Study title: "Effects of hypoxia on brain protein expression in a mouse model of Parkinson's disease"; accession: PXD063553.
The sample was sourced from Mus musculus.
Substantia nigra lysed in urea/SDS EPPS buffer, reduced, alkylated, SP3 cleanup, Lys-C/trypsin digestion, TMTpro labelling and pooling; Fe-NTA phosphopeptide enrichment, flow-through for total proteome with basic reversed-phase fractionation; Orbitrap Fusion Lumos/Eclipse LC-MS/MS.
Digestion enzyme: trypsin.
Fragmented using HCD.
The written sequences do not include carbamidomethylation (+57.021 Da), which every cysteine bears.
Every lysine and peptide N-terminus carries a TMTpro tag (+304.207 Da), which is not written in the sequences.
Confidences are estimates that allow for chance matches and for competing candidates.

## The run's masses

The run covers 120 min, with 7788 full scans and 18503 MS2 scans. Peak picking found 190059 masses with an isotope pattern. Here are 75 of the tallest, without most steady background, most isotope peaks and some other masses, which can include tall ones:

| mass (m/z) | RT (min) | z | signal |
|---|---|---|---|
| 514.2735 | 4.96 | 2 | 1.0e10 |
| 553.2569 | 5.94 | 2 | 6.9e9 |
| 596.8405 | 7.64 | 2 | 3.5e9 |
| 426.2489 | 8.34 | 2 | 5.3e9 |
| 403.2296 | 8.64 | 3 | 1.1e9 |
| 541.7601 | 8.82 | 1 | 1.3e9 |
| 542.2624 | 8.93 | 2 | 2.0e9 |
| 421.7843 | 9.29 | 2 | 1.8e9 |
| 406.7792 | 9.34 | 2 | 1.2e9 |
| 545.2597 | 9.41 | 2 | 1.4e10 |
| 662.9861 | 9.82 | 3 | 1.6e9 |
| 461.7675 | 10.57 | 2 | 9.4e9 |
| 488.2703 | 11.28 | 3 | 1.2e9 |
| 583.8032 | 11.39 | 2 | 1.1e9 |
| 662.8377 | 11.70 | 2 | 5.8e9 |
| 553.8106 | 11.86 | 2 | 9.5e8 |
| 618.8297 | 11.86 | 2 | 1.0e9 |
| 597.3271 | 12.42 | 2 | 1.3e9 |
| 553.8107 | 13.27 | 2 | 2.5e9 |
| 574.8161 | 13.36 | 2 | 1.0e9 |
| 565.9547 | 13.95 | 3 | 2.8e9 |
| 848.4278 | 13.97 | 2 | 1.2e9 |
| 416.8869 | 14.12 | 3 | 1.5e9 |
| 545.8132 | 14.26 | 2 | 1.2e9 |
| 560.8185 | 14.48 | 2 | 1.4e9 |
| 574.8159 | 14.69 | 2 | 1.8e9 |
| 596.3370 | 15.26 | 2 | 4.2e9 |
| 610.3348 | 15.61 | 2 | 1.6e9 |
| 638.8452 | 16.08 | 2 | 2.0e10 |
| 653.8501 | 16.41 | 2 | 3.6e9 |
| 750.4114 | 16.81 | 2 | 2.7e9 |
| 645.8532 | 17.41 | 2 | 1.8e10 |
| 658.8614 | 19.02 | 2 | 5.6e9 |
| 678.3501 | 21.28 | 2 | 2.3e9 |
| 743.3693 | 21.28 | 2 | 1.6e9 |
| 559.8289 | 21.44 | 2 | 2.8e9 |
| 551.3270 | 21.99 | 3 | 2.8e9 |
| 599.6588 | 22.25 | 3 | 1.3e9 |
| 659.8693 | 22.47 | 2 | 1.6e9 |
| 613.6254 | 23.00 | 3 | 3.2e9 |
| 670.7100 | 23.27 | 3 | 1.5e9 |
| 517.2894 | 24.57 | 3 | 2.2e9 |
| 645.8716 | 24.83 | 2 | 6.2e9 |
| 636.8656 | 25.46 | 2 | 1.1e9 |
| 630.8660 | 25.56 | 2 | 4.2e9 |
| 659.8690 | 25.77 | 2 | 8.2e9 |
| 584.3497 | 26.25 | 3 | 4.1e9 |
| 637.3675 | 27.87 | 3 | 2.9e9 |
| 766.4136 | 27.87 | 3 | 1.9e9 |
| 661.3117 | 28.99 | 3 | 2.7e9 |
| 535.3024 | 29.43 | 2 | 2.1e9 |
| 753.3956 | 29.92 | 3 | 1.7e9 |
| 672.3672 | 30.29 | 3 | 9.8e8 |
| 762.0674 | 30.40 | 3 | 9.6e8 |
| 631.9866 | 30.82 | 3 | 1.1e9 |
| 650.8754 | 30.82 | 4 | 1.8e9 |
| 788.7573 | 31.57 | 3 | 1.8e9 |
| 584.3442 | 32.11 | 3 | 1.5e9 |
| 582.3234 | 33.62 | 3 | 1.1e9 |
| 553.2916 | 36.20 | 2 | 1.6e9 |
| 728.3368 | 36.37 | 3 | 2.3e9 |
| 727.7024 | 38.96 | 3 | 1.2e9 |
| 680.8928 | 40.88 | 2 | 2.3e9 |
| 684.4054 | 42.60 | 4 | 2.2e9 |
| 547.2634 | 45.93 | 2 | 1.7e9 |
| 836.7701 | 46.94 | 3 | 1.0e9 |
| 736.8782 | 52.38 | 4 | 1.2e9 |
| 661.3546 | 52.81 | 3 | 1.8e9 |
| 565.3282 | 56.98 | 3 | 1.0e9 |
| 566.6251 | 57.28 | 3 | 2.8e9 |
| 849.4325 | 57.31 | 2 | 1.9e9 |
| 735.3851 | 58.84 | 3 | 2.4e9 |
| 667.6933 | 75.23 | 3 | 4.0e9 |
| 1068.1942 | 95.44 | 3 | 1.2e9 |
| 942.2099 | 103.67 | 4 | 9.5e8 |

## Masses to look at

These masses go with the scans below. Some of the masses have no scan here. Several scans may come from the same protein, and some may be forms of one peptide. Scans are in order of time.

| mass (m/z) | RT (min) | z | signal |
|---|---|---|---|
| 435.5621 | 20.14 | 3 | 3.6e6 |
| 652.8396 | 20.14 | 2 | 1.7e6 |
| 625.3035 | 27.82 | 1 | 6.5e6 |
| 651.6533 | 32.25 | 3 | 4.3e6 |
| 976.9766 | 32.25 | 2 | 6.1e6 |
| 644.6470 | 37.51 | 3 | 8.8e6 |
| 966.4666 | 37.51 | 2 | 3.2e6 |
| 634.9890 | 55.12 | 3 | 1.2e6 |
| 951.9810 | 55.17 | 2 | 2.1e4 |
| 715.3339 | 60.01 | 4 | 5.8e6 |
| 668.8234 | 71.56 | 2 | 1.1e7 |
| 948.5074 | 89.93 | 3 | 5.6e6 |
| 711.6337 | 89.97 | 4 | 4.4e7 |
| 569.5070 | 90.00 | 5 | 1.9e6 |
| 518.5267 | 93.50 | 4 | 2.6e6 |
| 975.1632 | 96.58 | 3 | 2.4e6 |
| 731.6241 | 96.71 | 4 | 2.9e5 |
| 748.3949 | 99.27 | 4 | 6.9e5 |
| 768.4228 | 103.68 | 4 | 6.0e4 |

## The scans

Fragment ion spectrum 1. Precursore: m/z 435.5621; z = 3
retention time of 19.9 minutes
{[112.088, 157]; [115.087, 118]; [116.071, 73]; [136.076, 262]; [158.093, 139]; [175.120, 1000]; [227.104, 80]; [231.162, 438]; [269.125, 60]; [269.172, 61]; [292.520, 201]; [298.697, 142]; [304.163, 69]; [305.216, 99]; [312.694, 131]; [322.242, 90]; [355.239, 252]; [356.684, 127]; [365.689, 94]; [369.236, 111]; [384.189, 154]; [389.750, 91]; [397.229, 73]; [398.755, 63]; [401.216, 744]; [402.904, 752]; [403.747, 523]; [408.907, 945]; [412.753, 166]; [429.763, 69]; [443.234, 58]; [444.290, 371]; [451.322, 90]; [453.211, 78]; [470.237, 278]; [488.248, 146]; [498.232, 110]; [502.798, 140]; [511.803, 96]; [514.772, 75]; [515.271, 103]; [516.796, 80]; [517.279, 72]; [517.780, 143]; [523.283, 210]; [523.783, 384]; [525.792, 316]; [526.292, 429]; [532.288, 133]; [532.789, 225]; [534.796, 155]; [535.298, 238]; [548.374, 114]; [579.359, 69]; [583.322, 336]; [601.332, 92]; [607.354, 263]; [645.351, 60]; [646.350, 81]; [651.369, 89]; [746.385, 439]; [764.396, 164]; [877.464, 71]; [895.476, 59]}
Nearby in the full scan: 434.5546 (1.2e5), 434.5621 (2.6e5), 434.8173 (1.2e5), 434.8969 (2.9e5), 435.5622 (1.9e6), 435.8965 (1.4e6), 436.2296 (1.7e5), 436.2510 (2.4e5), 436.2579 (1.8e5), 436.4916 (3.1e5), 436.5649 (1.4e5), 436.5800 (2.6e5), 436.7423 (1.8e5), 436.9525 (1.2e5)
Assignments:
175.120: y1 +R
304.163: y2 +E
401.216: y3 +P
231.162: b1++ +R
312.694: b2++ +Y
369.236: b3++ +L
158.093: y1-NH3
384.189: y3-NH3
470.237: y4-H3PO4
583.322: y5-H3PO4
746.385: y6-H3PO4
607.354: b2-NH3
403.747: b4-H3PO4++
516.796: b6-H3PO4++
402.904: p-H3PO4+++
227.104: int PE
112.088: immonium R-NH3
136.076: immonium Y
305.216: cleaved tag
Candidate peptides:
  RYLS[Phospho]PER, firm
From: Isoform 3 of Echinoderm microtubule-associated protein-like 2 (Eml2, Q7TNG5-3)

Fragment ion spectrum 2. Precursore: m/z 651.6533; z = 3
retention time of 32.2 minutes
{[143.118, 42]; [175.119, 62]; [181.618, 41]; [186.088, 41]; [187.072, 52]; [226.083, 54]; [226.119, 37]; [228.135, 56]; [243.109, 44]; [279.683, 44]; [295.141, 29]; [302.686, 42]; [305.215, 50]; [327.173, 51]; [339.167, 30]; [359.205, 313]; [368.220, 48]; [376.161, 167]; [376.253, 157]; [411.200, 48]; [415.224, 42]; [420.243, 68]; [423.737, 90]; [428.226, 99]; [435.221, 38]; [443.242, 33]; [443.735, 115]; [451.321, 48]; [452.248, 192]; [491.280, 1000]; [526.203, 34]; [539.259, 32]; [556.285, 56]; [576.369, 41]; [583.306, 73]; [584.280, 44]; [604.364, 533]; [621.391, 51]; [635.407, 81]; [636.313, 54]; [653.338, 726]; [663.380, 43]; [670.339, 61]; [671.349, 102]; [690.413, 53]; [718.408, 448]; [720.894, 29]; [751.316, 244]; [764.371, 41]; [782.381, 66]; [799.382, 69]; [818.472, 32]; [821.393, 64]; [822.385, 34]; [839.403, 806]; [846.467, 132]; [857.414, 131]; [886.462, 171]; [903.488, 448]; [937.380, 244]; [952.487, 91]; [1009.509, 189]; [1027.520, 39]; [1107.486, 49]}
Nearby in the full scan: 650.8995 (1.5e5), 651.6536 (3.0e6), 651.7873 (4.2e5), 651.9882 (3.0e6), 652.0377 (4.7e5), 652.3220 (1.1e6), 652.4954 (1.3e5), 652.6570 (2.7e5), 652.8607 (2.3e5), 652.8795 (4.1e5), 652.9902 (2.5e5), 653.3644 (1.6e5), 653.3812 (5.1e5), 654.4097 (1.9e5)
Assignments:
175.119: y1 +R
359.205: y3 +PS
526.203: y4 +S[Phospho]
751.316: y6 +PQ
376.161: y6++
937.380: y8 +GE
1107.486: y10 +GI
376.253: b1 +A
491.280: b2 +D
604.364: b3 +L
718.408: b4 +N
846.467: b5 +Q
903.488: b6 +G
428.226: y4-H3PO4
556.285: y5-H3PO4
653.338: y6-H3PO4
327.173: y6-H3PO4++
782.381: y7-H3PO4
839.403: y8-H3PO4
952.487: y9-H3PO4
1009.509: y10-H3PO4
886.462: b6-NH3
576.369: a3
690.413: a4
818.472: a5
186.088: int QG
187.072: int GE
226.119: int PQ
228.135: int LN
243.109: int NQ
305.215: cleaved tag
Candidate peptides:
  ADLNQGIGEPQS[Phospho]PSR, firm
From: EF-hand domain-containing protein D2 (Efhd2, Q9D8Y0)

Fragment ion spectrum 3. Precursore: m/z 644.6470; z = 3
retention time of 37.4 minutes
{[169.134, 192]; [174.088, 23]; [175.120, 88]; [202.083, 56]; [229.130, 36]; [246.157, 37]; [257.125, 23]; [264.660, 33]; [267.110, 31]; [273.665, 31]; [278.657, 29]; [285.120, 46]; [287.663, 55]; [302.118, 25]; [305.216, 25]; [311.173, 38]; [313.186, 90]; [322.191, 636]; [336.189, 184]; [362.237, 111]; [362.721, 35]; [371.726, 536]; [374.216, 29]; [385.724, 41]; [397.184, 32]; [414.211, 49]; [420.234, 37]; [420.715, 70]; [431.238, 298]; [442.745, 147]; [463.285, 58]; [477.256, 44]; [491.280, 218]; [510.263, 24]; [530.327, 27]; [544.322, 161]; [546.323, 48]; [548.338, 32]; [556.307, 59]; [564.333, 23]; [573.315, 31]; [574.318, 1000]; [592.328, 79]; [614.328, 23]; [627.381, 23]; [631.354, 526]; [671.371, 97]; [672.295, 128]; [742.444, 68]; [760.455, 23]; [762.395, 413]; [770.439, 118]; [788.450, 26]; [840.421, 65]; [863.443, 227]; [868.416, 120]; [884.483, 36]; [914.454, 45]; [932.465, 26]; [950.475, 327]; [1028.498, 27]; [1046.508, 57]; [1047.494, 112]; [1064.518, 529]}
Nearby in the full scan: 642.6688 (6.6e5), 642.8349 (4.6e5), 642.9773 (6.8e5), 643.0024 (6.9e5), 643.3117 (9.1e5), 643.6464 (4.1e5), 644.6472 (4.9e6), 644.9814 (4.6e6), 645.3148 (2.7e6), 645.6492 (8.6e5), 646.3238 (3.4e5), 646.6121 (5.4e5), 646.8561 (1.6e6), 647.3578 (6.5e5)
Assignments:
175.120: y1 +R
246.157: y2 +A
374.216: y3 +Q
431.238: y4 +G
544.322: y5 +I
631.354: y6 +S
762.395: y7 +M
863.443: y8 +T
950.475: y9 +S
1064.518: y10 +N
362.237: b1 +G
491.280: b2 +E
672.295: b3 +T[Phospho]
868.416: b5 +PV
229.130: y2-NH3
414.211: y4-NH3
614.328: y6-NH3
932.465: y9-H2O
1046.508: y10-H2O
1047.494: y10-NH3
574.318: b3-H3PO4
671.371: b4-H3PO4
770.439: b5-H3PO4
884.483: b6-H3PO4
463.285: a2
840.421: a5
174.088: int NS-CO
202.083: int NS
257.125: int GQA
311.173: int PVN
305.216: cleaved tag
Candidate peptides:
  GET[Phospho]PVNSTMSIGQAR, firm
From: Guanine nucleotide-binding protein G(I)/G(S)/G(O) subunit gamma-3 (Gng3, P63216)

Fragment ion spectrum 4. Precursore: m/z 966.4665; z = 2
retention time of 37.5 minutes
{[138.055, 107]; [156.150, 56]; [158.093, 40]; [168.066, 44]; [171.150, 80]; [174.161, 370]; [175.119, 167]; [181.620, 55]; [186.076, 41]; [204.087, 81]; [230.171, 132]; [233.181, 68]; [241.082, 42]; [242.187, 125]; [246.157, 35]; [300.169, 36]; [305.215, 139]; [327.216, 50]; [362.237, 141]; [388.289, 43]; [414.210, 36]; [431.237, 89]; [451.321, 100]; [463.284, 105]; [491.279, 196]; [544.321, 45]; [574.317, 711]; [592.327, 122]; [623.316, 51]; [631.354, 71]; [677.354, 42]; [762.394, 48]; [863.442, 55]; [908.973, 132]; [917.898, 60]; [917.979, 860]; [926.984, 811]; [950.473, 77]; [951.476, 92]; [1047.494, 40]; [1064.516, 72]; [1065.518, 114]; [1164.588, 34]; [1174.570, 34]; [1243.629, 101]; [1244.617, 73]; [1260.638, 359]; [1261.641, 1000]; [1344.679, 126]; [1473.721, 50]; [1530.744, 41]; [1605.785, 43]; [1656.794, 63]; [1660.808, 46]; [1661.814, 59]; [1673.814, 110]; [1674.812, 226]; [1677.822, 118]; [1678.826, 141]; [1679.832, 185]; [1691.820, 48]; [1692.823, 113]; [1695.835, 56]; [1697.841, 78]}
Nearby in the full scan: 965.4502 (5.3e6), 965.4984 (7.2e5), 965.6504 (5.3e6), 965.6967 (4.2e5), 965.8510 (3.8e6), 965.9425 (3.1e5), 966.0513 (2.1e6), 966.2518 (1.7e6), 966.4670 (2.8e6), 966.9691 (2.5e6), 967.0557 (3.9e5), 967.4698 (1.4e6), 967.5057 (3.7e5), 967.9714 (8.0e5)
Same neutral mass as scan 3, in a different charge state and at about the same time. Shared peaks include that scan's y2, y4, y5, y6, y7, y8, y9 and y10.
Assignments:
175.119: y1 +R
246.157: y2 +A
431.237: y4 +GQ
544.321: y5 +I
631.354: y6 +S
762.394: y7 +M
863.442: y8 +T
950.473: y9 +S
1064.516: y10 +N
1260.638: y12 +PV
362.237: b1 +G
491.279: b2 +E
158.093: y1-NH3
414.210: y4-NH3
1047.494: y10-NH3
574.317: b3-H3PO4
463.284: a2
305.215: cleaved tag
951.476: y9 isotope
Candidate peptides:
  GET[Phospho]PVNSTMSIGQAR, firm
From: Guanine nucleotide-binding protein G(I)/G(S)/G(O) subunit gamma-3 (Gng3, P63216)

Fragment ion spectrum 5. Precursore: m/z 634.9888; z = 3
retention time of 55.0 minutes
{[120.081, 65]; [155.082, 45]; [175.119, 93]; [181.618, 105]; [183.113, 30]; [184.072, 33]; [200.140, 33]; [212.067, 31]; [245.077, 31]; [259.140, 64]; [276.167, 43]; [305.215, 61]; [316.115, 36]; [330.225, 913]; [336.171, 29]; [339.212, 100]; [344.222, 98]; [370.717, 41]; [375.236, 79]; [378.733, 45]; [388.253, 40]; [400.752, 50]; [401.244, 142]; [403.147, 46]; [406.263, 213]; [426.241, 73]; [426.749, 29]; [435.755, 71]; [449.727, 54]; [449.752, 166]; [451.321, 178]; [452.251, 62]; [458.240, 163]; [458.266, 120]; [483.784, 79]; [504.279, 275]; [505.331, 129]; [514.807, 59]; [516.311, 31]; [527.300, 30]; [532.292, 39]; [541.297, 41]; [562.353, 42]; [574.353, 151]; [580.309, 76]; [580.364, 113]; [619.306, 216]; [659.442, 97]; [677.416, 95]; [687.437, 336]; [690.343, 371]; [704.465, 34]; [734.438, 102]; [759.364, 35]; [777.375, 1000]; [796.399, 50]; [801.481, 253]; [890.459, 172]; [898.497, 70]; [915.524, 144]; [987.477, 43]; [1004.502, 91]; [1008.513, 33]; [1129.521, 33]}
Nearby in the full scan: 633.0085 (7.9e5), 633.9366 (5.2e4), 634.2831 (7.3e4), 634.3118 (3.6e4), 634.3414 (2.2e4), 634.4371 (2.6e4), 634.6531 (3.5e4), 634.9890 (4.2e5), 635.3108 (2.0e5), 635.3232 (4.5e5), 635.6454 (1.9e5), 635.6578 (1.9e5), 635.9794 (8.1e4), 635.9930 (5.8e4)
Assignments:
175.119: y1 +R
276.167: y2 +T
375.236: y3 +V
504.279: y4 +E
619.306: y5 +D
690.343: y6 +A
777.375: y7 +S
890.459: y8 +L
1004.502: y9 +N
406.263: b1 +T
505.331: b2 +V
259.140: y2-NH3
759.364: y7-H2O
987.477: y9-NH3
574.353: b3-H3PO4
687.437: b4-H3PO4
801.481: b5-H3PO4
915.524: b6-H3PO4
245.077: int DE
316.115: int ADE
403.147: int SADE
305.215: cleaved tag
Candidate peptides:
  TVS[Phospho]LNNLSADEVTR, firm
From: NADH dehydrogenase [ubiquinone] 1 alpha subcomplex subunit 2 (Ndufa2, Q9CQ75)

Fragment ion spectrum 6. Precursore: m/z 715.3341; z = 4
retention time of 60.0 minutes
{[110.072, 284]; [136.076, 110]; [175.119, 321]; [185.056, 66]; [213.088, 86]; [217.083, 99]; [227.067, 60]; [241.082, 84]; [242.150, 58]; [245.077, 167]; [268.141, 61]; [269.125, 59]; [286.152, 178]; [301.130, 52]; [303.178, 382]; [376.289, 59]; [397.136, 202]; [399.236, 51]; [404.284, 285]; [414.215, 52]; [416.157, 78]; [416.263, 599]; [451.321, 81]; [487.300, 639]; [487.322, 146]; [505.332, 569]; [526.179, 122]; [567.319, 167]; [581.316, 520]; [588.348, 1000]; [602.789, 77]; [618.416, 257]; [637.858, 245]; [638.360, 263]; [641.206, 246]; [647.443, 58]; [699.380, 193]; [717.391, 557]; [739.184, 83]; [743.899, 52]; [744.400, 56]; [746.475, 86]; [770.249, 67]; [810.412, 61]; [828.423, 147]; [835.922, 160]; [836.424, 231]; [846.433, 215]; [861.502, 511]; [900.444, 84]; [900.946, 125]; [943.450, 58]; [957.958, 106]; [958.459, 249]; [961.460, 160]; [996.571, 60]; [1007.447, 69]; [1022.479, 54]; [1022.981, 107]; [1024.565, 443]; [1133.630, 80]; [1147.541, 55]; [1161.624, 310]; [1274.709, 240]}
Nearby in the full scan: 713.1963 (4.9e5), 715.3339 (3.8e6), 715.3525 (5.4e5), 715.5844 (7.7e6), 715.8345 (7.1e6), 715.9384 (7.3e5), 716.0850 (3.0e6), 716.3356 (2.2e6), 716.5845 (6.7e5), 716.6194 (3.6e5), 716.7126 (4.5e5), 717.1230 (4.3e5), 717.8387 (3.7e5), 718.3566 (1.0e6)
Assignments:
175.119: y1 +R
303.178: y2 +Q
416.263: y3 +I
487.300: y4 +A
588.348: y5 +T
717.391: y6 +E
846.433: y7 +E
961.460: y8 +D
404.284: b1 +V
505.332: b2 +T
618.416: b3 +L
746.475: b4 +Q
861.502: b5 +D
1024.565: b6 +Y
1161.624: b7 +H
581.316: b7++
1274.709: b8 +L
637.858: b8++
743.899: b10++ +PD
286.152: y2-NH3
399.236: y3-NH3
699.380: y6-H2O
828.423: y7-H2O
943.450: y8-H2O
487.322: b2-H2O
835.922: b12-H3PO4++
900.444: b13-H3PO4++
957.958: b14-H3PO4++
1022.479: b15-H3PO4++
376.289: a1
996.571: a6
1133.630: a7
213.088: int PD
217.083: int DE-CO
227.067: int DE-H2O
242.150: int LQ
245.077: int DE
301.130: int YH
414.215: int YHL
416.157: int DYH
739.184: int PDS[Phospho]DED
110.072: immonium H
136.076: immonium Y
638.360: b8++ isotope
744.400: b10++ isotope
836.424: b12-H3PO4++ isotope
900.946: b13-H3PO4++ isotope
1022.981: b15-H3PO4++ isotope
Candidate peptides:
  VTLQDYHLPDS[Phospho]DEDEETAIQR, firm
From: Abscission/NoCut checkpoint regulator (Zfyve19, Q9DAZ9)

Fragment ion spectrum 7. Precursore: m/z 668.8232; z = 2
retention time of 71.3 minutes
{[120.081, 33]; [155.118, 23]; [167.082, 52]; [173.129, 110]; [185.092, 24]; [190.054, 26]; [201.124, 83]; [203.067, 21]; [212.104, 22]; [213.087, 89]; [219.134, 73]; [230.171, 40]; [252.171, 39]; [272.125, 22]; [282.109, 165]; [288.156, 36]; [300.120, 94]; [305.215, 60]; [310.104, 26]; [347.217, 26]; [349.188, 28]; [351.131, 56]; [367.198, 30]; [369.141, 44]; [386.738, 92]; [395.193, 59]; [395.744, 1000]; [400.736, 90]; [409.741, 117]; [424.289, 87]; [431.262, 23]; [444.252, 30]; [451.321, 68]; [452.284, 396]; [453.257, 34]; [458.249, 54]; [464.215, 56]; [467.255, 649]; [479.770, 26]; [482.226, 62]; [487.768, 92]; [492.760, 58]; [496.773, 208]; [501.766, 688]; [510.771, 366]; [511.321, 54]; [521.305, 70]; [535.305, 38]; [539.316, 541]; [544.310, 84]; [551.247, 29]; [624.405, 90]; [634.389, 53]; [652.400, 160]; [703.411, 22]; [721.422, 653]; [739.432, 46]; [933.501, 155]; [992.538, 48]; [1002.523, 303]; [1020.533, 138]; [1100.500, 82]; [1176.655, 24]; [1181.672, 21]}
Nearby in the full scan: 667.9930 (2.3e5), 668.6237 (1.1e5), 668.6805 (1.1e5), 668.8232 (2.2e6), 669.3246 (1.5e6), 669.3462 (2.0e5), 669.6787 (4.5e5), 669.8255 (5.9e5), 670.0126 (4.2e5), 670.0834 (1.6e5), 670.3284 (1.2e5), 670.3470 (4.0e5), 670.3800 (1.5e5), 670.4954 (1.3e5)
Assignments:
219.134: y2 +LS
452.284: b1 +F
539.316: b2 +S
652.400: b3 +I
201.124: y2-H2O
288.156: y3-H2O
521.305: b2-H2O
634.389: b3-H2O
721.422: b4-H3PO4
933.501: b6-H3PO4
1020.533: b7-H3PO4
1100.500: b7-H2O
424.289: a1
511.321: a2
624.405: a3
282.109: int PDS-H2O
300.120: int PDS
120.081: immonium F
305.215: cleaved tag
Candidate peptides:
  FSIS[Phospho]PDSLS, firm
From: ATP-sensitive inward rectifier potassium channel 11 (Kcnj11, Q61743)

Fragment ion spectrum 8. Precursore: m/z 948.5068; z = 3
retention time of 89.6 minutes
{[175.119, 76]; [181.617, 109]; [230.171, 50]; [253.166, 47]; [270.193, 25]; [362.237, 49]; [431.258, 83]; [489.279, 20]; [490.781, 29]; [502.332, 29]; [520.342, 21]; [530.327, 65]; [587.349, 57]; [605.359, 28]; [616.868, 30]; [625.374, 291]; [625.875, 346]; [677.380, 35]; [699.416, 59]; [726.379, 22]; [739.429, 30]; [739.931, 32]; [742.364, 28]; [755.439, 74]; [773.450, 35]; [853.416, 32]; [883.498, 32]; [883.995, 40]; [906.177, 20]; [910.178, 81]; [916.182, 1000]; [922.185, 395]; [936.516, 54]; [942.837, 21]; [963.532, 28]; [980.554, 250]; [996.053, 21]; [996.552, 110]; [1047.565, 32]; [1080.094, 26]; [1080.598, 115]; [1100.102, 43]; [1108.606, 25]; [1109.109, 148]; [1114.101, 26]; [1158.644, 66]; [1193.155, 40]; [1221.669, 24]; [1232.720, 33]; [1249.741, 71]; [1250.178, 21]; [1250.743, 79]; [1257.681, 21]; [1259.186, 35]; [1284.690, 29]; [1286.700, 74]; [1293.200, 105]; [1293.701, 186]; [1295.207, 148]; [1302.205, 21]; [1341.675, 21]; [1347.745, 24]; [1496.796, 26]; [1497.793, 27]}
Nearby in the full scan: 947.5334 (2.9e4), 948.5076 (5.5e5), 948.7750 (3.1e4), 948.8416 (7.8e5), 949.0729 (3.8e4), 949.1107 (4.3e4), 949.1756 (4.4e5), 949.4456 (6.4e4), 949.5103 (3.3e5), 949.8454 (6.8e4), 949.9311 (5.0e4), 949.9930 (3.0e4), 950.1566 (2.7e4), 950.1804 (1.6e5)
Assignments:
175.119: y1 +R
489.279: y4 +NLS
699.416: y6 +PI
883.498: y8 +PS
980.554: y9 +P
490.781: y9++
1249.741: y11 +LR
625.374: y11++
739.429: y13++ +LD
996.053: y18++
1080.094: y20++ +PA
1108.606: y21++ +G
362.237: b1 +G
853.416: b6
963.532: y9-NH3
1232.720: y11-NH3
1347.745: y12-NH3
1100.102: y21-NH3++
431.258: b2-H3PO4
530.327: b3-H3PO4
587.349: b4-H3PO4
755.439: b6-H3PO4
1496.796: b13-H3PO4
942.837: p-NH3+++
625.875: y11++ isotope
739.931: y13++ isotope
1250.743: y11 isotope
1497.793: b13-H3PO4 isotope
Candidate peptides:
  GS[Phospho]VGPAPSLSELDLRPPSPINLSR, firm
From: Proline-rich transmembrane protein 3 (Prrt3, Q6PE13)

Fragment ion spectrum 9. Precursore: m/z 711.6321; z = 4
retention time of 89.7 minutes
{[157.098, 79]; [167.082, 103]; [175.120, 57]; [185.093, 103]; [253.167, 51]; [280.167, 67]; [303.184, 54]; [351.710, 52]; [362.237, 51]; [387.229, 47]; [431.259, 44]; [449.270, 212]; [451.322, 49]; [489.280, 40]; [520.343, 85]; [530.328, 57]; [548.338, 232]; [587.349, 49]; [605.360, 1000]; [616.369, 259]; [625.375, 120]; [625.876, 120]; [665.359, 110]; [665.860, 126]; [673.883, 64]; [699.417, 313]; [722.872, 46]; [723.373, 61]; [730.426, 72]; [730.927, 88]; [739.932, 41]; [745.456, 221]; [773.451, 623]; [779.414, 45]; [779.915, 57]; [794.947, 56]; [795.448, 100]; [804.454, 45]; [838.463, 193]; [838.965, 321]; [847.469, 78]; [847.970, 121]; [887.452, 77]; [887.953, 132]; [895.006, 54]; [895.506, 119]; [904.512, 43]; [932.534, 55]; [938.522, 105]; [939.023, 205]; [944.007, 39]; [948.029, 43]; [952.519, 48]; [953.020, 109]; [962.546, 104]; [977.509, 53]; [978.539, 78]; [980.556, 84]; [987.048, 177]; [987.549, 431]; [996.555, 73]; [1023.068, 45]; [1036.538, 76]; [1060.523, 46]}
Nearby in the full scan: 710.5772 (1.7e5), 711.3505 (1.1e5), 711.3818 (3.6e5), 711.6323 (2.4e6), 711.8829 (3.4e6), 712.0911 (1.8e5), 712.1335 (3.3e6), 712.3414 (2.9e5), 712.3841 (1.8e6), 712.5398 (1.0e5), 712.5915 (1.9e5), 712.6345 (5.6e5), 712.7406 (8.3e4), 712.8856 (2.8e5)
The same neutral mass as scan 8, in a different charge state and at about the same time. A modification may sit on another residue here, which would move the fragments between the two sites. Shared peaks include scan 8's b1, y1, y4 and y6.
Assignments:
175.120: y1 +R
489.280: y4 +NLS
699.417: y6 +PI
1060.523: y9 +PPS[Phospho]
665.359: y11++ +LR
722.872: y12++ +D
779.414: y13++ +L
887.452: y15++ +SE
362.237: b1 +G
449.270: b2 +S
548.338: b3 +V
605.360: b4 +G
773.451: b6 +PA
962.546: y9-H3PO4
616.369: y11-H3PO4++
673.883: y12-H3PO4++
730.426: y13-H3PO4++
794.947: y14-H3PO4++
838.463: y15-H3PO4++
895.006: y16-H3PO4++
938.522: y17-H3PO4++
987.048: y18-H3PO4++
431.259: b2-H2O
530.328: b3-H2O
587.349: b4-H2O
980.556: b17-H2O++
520.343: a3
745.456: a6
157.098: int VG
167.082: int PS-H2O
185.093: int PS
665.860: y11++ isotope
723.373: y12++ isotope
730.927: y13-H3PO4++ isotope
779.915: y13++ isotope
795.448: y14-H3PO4++ isotope
838.965: y15-H3PO4++ isotope
887.953: y15++ isotope
939.023: y17-H3PO4++ isotope
Candidate peptides:
  GSVGPAPSLSELDLRPPS[Phospho]PINLSR, firm
From: Proline-rich transmembrane protein 3 (Prrt3, Q6PE13)

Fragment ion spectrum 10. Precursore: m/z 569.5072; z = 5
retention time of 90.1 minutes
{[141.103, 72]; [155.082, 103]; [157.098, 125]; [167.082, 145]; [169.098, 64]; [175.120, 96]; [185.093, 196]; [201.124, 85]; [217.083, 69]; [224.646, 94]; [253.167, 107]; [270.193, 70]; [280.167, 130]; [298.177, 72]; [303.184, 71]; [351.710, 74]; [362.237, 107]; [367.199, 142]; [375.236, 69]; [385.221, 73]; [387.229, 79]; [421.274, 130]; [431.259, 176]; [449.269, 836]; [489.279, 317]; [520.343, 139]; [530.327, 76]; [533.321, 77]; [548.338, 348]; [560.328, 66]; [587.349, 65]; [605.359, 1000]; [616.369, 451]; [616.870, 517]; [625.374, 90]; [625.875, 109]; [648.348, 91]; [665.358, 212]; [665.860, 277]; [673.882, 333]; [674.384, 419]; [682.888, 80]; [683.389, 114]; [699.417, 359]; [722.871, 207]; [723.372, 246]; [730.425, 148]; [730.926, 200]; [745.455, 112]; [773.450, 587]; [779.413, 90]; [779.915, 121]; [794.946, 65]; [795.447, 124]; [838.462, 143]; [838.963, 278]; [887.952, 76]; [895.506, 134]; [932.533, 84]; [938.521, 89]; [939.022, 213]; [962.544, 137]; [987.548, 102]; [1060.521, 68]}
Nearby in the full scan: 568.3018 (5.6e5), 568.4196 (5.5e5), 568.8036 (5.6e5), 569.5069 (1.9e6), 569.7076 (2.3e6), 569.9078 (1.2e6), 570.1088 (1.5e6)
Same neutral mass as scan 9, in a different charge state and at about the same time. The peaks in common include scan 9's b6, y1, y4, y6, y9, y11++, y12++ and y13++.
Assignments:
175.120: y1 +R
375.236: y3 +LS
489.279: y4 +N
699.417: y6 +PI
1060.521: y9 +PPS[Phospho]
665.358: y11++ +LR
722.871: y12++ +D
779.413: y13++ +L
362.237: b1 +G
449.269: b2 +S
548.338: b3 +V
605.359: b4 +G
773.450: b6 +PA
962.544: y9-H3PO4
616.369: y11-H3PO4++
673.882: y12-H3PO4++
730.425: y13-H3PO4++
794.946: y14-H3PO4++
838.462: y15-H3PO4++
938.521: y17-H3PO4++
431.259: b2-H2O
530.327: b3-H2O
587.349: b4-H2O
421.274: a2
520.343: a3
745.455: a6
141.103: int PA-CO
155.082: int GP
157.098: int VG
167.082: int PS-H2O
169.098: int PA
185.093: int PS
201.124: int SL
217.083: int SE
270.193: int LR
280.167: int PSL-H2O
298.177: int PSL
385.221: int DLR
616.870: y11-H3PO4++ isotope
665.860: y11++ isotope
674.384: y12-H3PO4++ isotope
723.372: y12++ isotope
730.926: y13-H3PO4++ isotope
779.915: y13++ isotope
795.447: y14-H3PO4++ isotope
838.963: y15-H3PO4++ isotope
Candidate peptides:
  GSVGPAPSLSELDLRPPS[Phospho]PINLSR, firm
From: Proline-rich transmembrane protein 3 (Prrt3, Q6PE13)

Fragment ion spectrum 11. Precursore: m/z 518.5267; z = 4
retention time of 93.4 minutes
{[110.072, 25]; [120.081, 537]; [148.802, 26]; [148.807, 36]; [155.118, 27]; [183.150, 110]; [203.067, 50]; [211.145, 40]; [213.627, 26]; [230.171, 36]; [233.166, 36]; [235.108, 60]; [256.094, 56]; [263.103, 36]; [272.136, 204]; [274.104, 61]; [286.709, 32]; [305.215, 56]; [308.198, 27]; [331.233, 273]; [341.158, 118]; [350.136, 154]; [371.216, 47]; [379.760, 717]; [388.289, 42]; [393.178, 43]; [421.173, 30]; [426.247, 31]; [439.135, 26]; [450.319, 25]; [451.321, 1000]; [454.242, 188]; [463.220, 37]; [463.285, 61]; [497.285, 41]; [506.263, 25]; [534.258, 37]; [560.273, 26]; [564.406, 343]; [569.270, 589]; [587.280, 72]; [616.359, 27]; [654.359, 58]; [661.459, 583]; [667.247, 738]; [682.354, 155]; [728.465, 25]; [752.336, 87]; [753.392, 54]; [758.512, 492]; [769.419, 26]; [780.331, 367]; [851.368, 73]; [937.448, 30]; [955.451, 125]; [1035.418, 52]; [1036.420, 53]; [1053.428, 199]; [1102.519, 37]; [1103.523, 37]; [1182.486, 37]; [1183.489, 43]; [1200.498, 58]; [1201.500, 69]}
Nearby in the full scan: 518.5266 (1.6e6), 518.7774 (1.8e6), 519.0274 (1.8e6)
Assignments: nothing assigned
Candidate peptides: unassigned

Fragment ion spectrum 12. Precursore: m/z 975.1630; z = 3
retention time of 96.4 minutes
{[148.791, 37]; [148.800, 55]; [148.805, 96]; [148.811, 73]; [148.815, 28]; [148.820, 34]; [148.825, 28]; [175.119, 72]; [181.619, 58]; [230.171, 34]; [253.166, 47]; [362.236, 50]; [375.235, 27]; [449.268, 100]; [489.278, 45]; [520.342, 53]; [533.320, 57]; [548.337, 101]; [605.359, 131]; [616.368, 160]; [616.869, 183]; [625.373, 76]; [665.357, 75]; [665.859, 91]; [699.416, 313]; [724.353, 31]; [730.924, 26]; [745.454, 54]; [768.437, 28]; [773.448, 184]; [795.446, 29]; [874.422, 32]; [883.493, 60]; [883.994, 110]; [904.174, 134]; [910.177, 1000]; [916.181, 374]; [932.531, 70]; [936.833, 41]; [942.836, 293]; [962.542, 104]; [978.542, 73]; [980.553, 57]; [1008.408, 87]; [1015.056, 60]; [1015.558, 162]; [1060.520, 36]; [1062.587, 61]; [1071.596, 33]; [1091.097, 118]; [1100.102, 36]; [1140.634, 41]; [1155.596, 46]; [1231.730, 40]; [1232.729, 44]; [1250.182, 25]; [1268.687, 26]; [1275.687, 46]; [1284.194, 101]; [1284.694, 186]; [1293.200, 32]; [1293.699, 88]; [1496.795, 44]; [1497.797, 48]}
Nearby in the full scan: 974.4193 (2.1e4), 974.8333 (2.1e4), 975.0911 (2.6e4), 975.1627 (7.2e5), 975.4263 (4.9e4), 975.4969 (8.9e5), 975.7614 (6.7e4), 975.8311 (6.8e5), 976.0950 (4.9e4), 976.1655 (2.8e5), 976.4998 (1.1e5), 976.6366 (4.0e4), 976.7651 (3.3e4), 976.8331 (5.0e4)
Against scan 10, this peptide measures about 79.97 Da heavier. Shared peaks include scan 10's b4, b6, y1, y3, y4, y6, y9 and y11++.
Assignments:
175.119: y1 +R
375.235: y3 +LS
489.278: y4 +N
699.416: y6 +PI
1060.520: y9 +PPS[Phospho]
665.357: y11++ +LR
362.236: b1 +G
449.268: b2 +S
548.337: b3 +V
605.359: b4 +G
773.448: b6 +PA
768.437: y7-H3PO4
962.542: y9-H3PO4
1231.730: y11-H3PO4
616.368: y11-H3PO4++
1268.687: b11-H3PO4
1496.795: b13-H3PO4
883.493: b15-H3PO4++
980.553: b17-H3PO4++
520.342: a3
745.454: a6
616.869: y11-H3PO4++ isotope
665.859: y11++ isotope
883.994: b15-H3PO4++ isotope
1232.729: y11-H3PO4 isotope
1497.797: b13-H3PO4 isotope
Candidate peptides:
  GSVGPAPS[Phospho]LSELDLRPPS[Phospho]PINLSR, fair
  GSVGPAPSLS[Phospho]ELDLRPPS[Phospho]PINLSR, speculative
The site of the modification is ambiguous.
From: Proline-rich transmembrane protein 3 (Prrt3, Q6PE13)

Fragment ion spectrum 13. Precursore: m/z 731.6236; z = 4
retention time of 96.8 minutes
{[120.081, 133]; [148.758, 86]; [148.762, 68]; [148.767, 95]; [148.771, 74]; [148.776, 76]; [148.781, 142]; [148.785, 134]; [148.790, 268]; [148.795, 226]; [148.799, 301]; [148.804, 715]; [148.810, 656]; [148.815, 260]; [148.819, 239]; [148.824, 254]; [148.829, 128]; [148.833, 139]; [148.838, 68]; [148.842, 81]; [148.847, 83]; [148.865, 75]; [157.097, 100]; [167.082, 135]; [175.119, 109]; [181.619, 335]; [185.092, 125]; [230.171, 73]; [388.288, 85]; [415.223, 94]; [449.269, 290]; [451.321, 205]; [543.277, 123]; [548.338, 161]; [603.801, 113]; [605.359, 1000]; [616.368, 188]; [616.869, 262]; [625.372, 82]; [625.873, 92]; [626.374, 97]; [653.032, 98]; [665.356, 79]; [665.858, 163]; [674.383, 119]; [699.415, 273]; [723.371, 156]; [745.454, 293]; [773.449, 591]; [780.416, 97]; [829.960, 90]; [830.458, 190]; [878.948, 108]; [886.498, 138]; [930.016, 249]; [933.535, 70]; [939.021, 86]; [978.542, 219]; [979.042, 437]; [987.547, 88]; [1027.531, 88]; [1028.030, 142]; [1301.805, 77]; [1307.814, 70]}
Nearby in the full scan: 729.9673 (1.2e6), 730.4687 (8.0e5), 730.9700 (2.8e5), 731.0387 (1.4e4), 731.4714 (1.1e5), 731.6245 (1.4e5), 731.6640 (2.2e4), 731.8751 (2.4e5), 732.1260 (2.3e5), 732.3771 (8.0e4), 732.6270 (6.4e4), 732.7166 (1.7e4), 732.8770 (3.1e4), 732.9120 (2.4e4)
Assignments:
175.119: y1 +R
699.415: y6
665.356: y11++
449.269: b2 +GS
548.338: b3 +V
605.359: b4 +G
773.449: b6 +PA
616.368: y11-H3PO4++
745.454: a6
616.869: y11-H3PO4++ isotope
Candidate peptides:
  GSVGPAPS[Phospho]LSELDLRPPS[Phospho]PINLSR, tentative
  GSVGPAPSLS[Phospho]ELDLRPPS[Phospho]PINLSR, tentative
The site of the modification is ambiguous.
From: Proline-rich transmembrane protein 3 (Prrt3, Q6PE13)

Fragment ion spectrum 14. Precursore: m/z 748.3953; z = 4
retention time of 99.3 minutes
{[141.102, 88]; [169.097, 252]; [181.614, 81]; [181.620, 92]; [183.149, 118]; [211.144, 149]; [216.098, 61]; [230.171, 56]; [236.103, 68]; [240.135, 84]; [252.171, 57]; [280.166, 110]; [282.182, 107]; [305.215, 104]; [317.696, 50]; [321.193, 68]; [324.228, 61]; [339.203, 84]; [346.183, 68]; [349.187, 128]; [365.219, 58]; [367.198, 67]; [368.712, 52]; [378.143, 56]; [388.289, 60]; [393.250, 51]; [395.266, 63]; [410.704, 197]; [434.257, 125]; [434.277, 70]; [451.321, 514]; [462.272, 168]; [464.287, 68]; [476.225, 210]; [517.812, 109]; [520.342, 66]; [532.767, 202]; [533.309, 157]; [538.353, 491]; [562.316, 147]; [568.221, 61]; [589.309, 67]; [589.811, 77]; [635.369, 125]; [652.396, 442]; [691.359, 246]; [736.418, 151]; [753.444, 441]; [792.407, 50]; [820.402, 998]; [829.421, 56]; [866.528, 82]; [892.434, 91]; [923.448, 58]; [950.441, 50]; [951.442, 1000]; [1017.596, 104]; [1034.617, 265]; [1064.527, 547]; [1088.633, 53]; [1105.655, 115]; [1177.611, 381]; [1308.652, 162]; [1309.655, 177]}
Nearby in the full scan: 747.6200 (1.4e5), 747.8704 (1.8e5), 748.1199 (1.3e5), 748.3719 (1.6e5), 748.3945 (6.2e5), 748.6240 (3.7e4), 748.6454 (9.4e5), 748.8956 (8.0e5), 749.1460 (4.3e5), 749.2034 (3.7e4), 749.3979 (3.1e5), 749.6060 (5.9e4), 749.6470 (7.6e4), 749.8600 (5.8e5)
Assignments:
451.321: y1 +K
538.353: y2 +S
652.396: y3 +N
753.444: y4 +T
866.528: y5 +I
1034.617: y7 +PA
517.812: y7++
1105.655: y8 +A
434.257: b1 +E
562.316: b2 +Q
691.359: b3 +E
820.402: b4 +E
951.442: b5 +M
1064.527: b6 +L
1177.611: b7 +L
1308.652: b8 +M
520.342: y2-H2O
635.369: y3-NH3
317.696: y3-H2O++
736.418: y4-NH3
368.712: y4-NH3++
1017.596: y7-NH3
1088.633: y8-NH3
792.407: a4
923.448: a5
141.102: int AP-CO
169.097: int AP
183.149: int PL-CO
211.144: int PL
216.098: int TN
240.135: int APA
282.182: int IAP
324.228: int PLI
378.143: int S[Phospho]PL
395.266: int PLIA
305.215: cleaved tag
1309.655: b8 isotope
Candidate peptides:
  EQEEMLLMSS[Phospho]PLIAPAITNSK, good
  EQEEMLLMS[Phospho]SPLIAPAITNSK, speculative
The site of the modification is ambiguous.
From: G protein-activated inward rectifier potassium channel 1 (Kcnj3, P63250)

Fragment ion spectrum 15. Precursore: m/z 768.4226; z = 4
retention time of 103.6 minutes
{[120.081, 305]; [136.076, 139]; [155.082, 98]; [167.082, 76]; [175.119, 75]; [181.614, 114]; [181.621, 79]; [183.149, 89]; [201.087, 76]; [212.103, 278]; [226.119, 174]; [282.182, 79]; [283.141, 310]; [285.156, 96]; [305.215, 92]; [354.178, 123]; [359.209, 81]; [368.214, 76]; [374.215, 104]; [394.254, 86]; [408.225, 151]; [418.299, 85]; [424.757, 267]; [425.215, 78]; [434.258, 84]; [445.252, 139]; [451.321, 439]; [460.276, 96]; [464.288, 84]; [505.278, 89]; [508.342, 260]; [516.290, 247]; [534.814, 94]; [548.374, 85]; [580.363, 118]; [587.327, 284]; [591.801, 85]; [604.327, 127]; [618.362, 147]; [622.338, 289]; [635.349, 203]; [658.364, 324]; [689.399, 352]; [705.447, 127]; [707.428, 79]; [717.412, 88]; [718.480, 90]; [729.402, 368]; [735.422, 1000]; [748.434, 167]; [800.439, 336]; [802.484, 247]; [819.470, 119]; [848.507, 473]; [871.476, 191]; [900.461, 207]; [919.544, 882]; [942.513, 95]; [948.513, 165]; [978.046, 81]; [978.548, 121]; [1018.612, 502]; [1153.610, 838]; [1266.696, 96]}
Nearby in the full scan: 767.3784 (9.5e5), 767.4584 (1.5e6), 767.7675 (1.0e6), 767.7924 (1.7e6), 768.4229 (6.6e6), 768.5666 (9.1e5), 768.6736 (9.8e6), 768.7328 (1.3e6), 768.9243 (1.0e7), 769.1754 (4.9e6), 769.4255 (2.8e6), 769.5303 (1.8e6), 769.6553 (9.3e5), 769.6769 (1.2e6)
Assignments:
175.119: y1 +R
374.215: y4 +AAG
445.252: y5 +A
516.290: y6 +A
587.327: y7 +A
658.364: y8 +A
729.402: y9 +A
800.439: y10 +A
871.476: y11 +A
942.513: y12 +A
1153.610: y14 +PN
1266.696: y15 +I
434.258: b1 +E
622.338: b3 +TS
735.422: b4 +L
848.507: b5 +L
919.544: b6 +A
1018.612: b7 +V
978.046: y23-H3PO4++
604.327: b3-H2O
717.412: b4-H2O
707.428: a4
155.082: int PG
212.103: int PN
226.119: int PGA
282.182: int PLA
283.141: int PNA
285.156: int AAAA
354.178: int PNAA
425.215: int PNAAA
305.215: cleaved tag
978.548: y23-H3PO4++ isotope
Candidate peptides:
  ETSLLAVPGALS[Phospho]PLAIPNAAAAAAAAAAGR, firm
From: Polypyrimidine tract-binding protein 2 (Ptbp2, Q91Z31)

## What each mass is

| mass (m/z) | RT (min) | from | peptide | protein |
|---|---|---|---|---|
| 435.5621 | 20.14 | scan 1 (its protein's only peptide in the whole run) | RYLS[Phospho]PER | Eml2 (rests on one peptide) |
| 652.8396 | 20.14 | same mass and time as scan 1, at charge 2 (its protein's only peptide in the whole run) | RYLS[Phospho]PER | Eml2 (rests on one peptide) |
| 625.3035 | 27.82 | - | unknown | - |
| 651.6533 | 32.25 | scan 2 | ADLNQGIGEPQS[Phospho]PSR | Efhd2 |
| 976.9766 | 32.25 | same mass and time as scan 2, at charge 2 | ADLNQGIGEPQS[Phospho]PSR | Efhd2 |
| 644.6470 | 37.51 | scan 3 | GET[Phospho]PVNSTMSIGQAR | Gng3 |
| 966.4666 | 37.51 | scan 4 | GET[Phospho]PVNSTMSIGQAR | Gng3 |
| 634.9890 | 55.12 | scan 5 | TVS[Phospho]LNNLSADEVTR | Ndufa2 |
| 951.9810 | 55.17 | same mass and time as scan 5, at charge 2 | TVS[Phospho]LNNLSADEVTR | Ndufa2 |
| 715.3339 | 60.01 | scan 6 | VTLQDYHLPDS[Phospho]DEDEETAIQR | Zfyve19 |
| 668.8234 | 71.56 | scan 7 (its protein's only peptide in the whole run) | FSIS[Phospho]PDSLS | Kcnj11 (rests on one peptide) |
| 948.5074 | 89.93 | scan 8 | GS[Phospho]VGPAPSLSELDLRPPSPINLSR | Prrt3 |
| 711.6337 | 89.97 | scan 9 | GSVGPAPSLSELDLRPPS[Phospho]PINLSR | Prrt3 |
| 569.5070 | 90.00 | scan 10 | GSVGPAPSLSELDLRPPS[Phospho]PINLSR | Prrt3 |
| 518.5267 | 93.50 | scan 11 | unknown | - |
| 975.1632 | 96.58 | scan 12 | GSVGPAPS[Phospho]LSELDLRPPS[Phospho]PINLSR (site uncertain) | Prrt3 |
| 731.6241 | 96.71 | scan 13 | GSVGPAPS[Phospho]LSELDLRPPS[Phospho]PINLSR (site uncertain) | Prrt3 |
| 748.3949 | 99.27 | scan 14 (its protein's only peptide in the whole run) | EQEEMLLMSS[Phospho]PLIAPAITNSK (site uncertain) | Kcnj3 (rests on one peptide) |
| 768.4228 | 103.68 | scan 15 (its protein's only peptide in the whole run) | ETSLLAVPGALS[Phospho]PLAIPNAAAAAAAAAAGR | Ptbp2 (rests on one peptide) |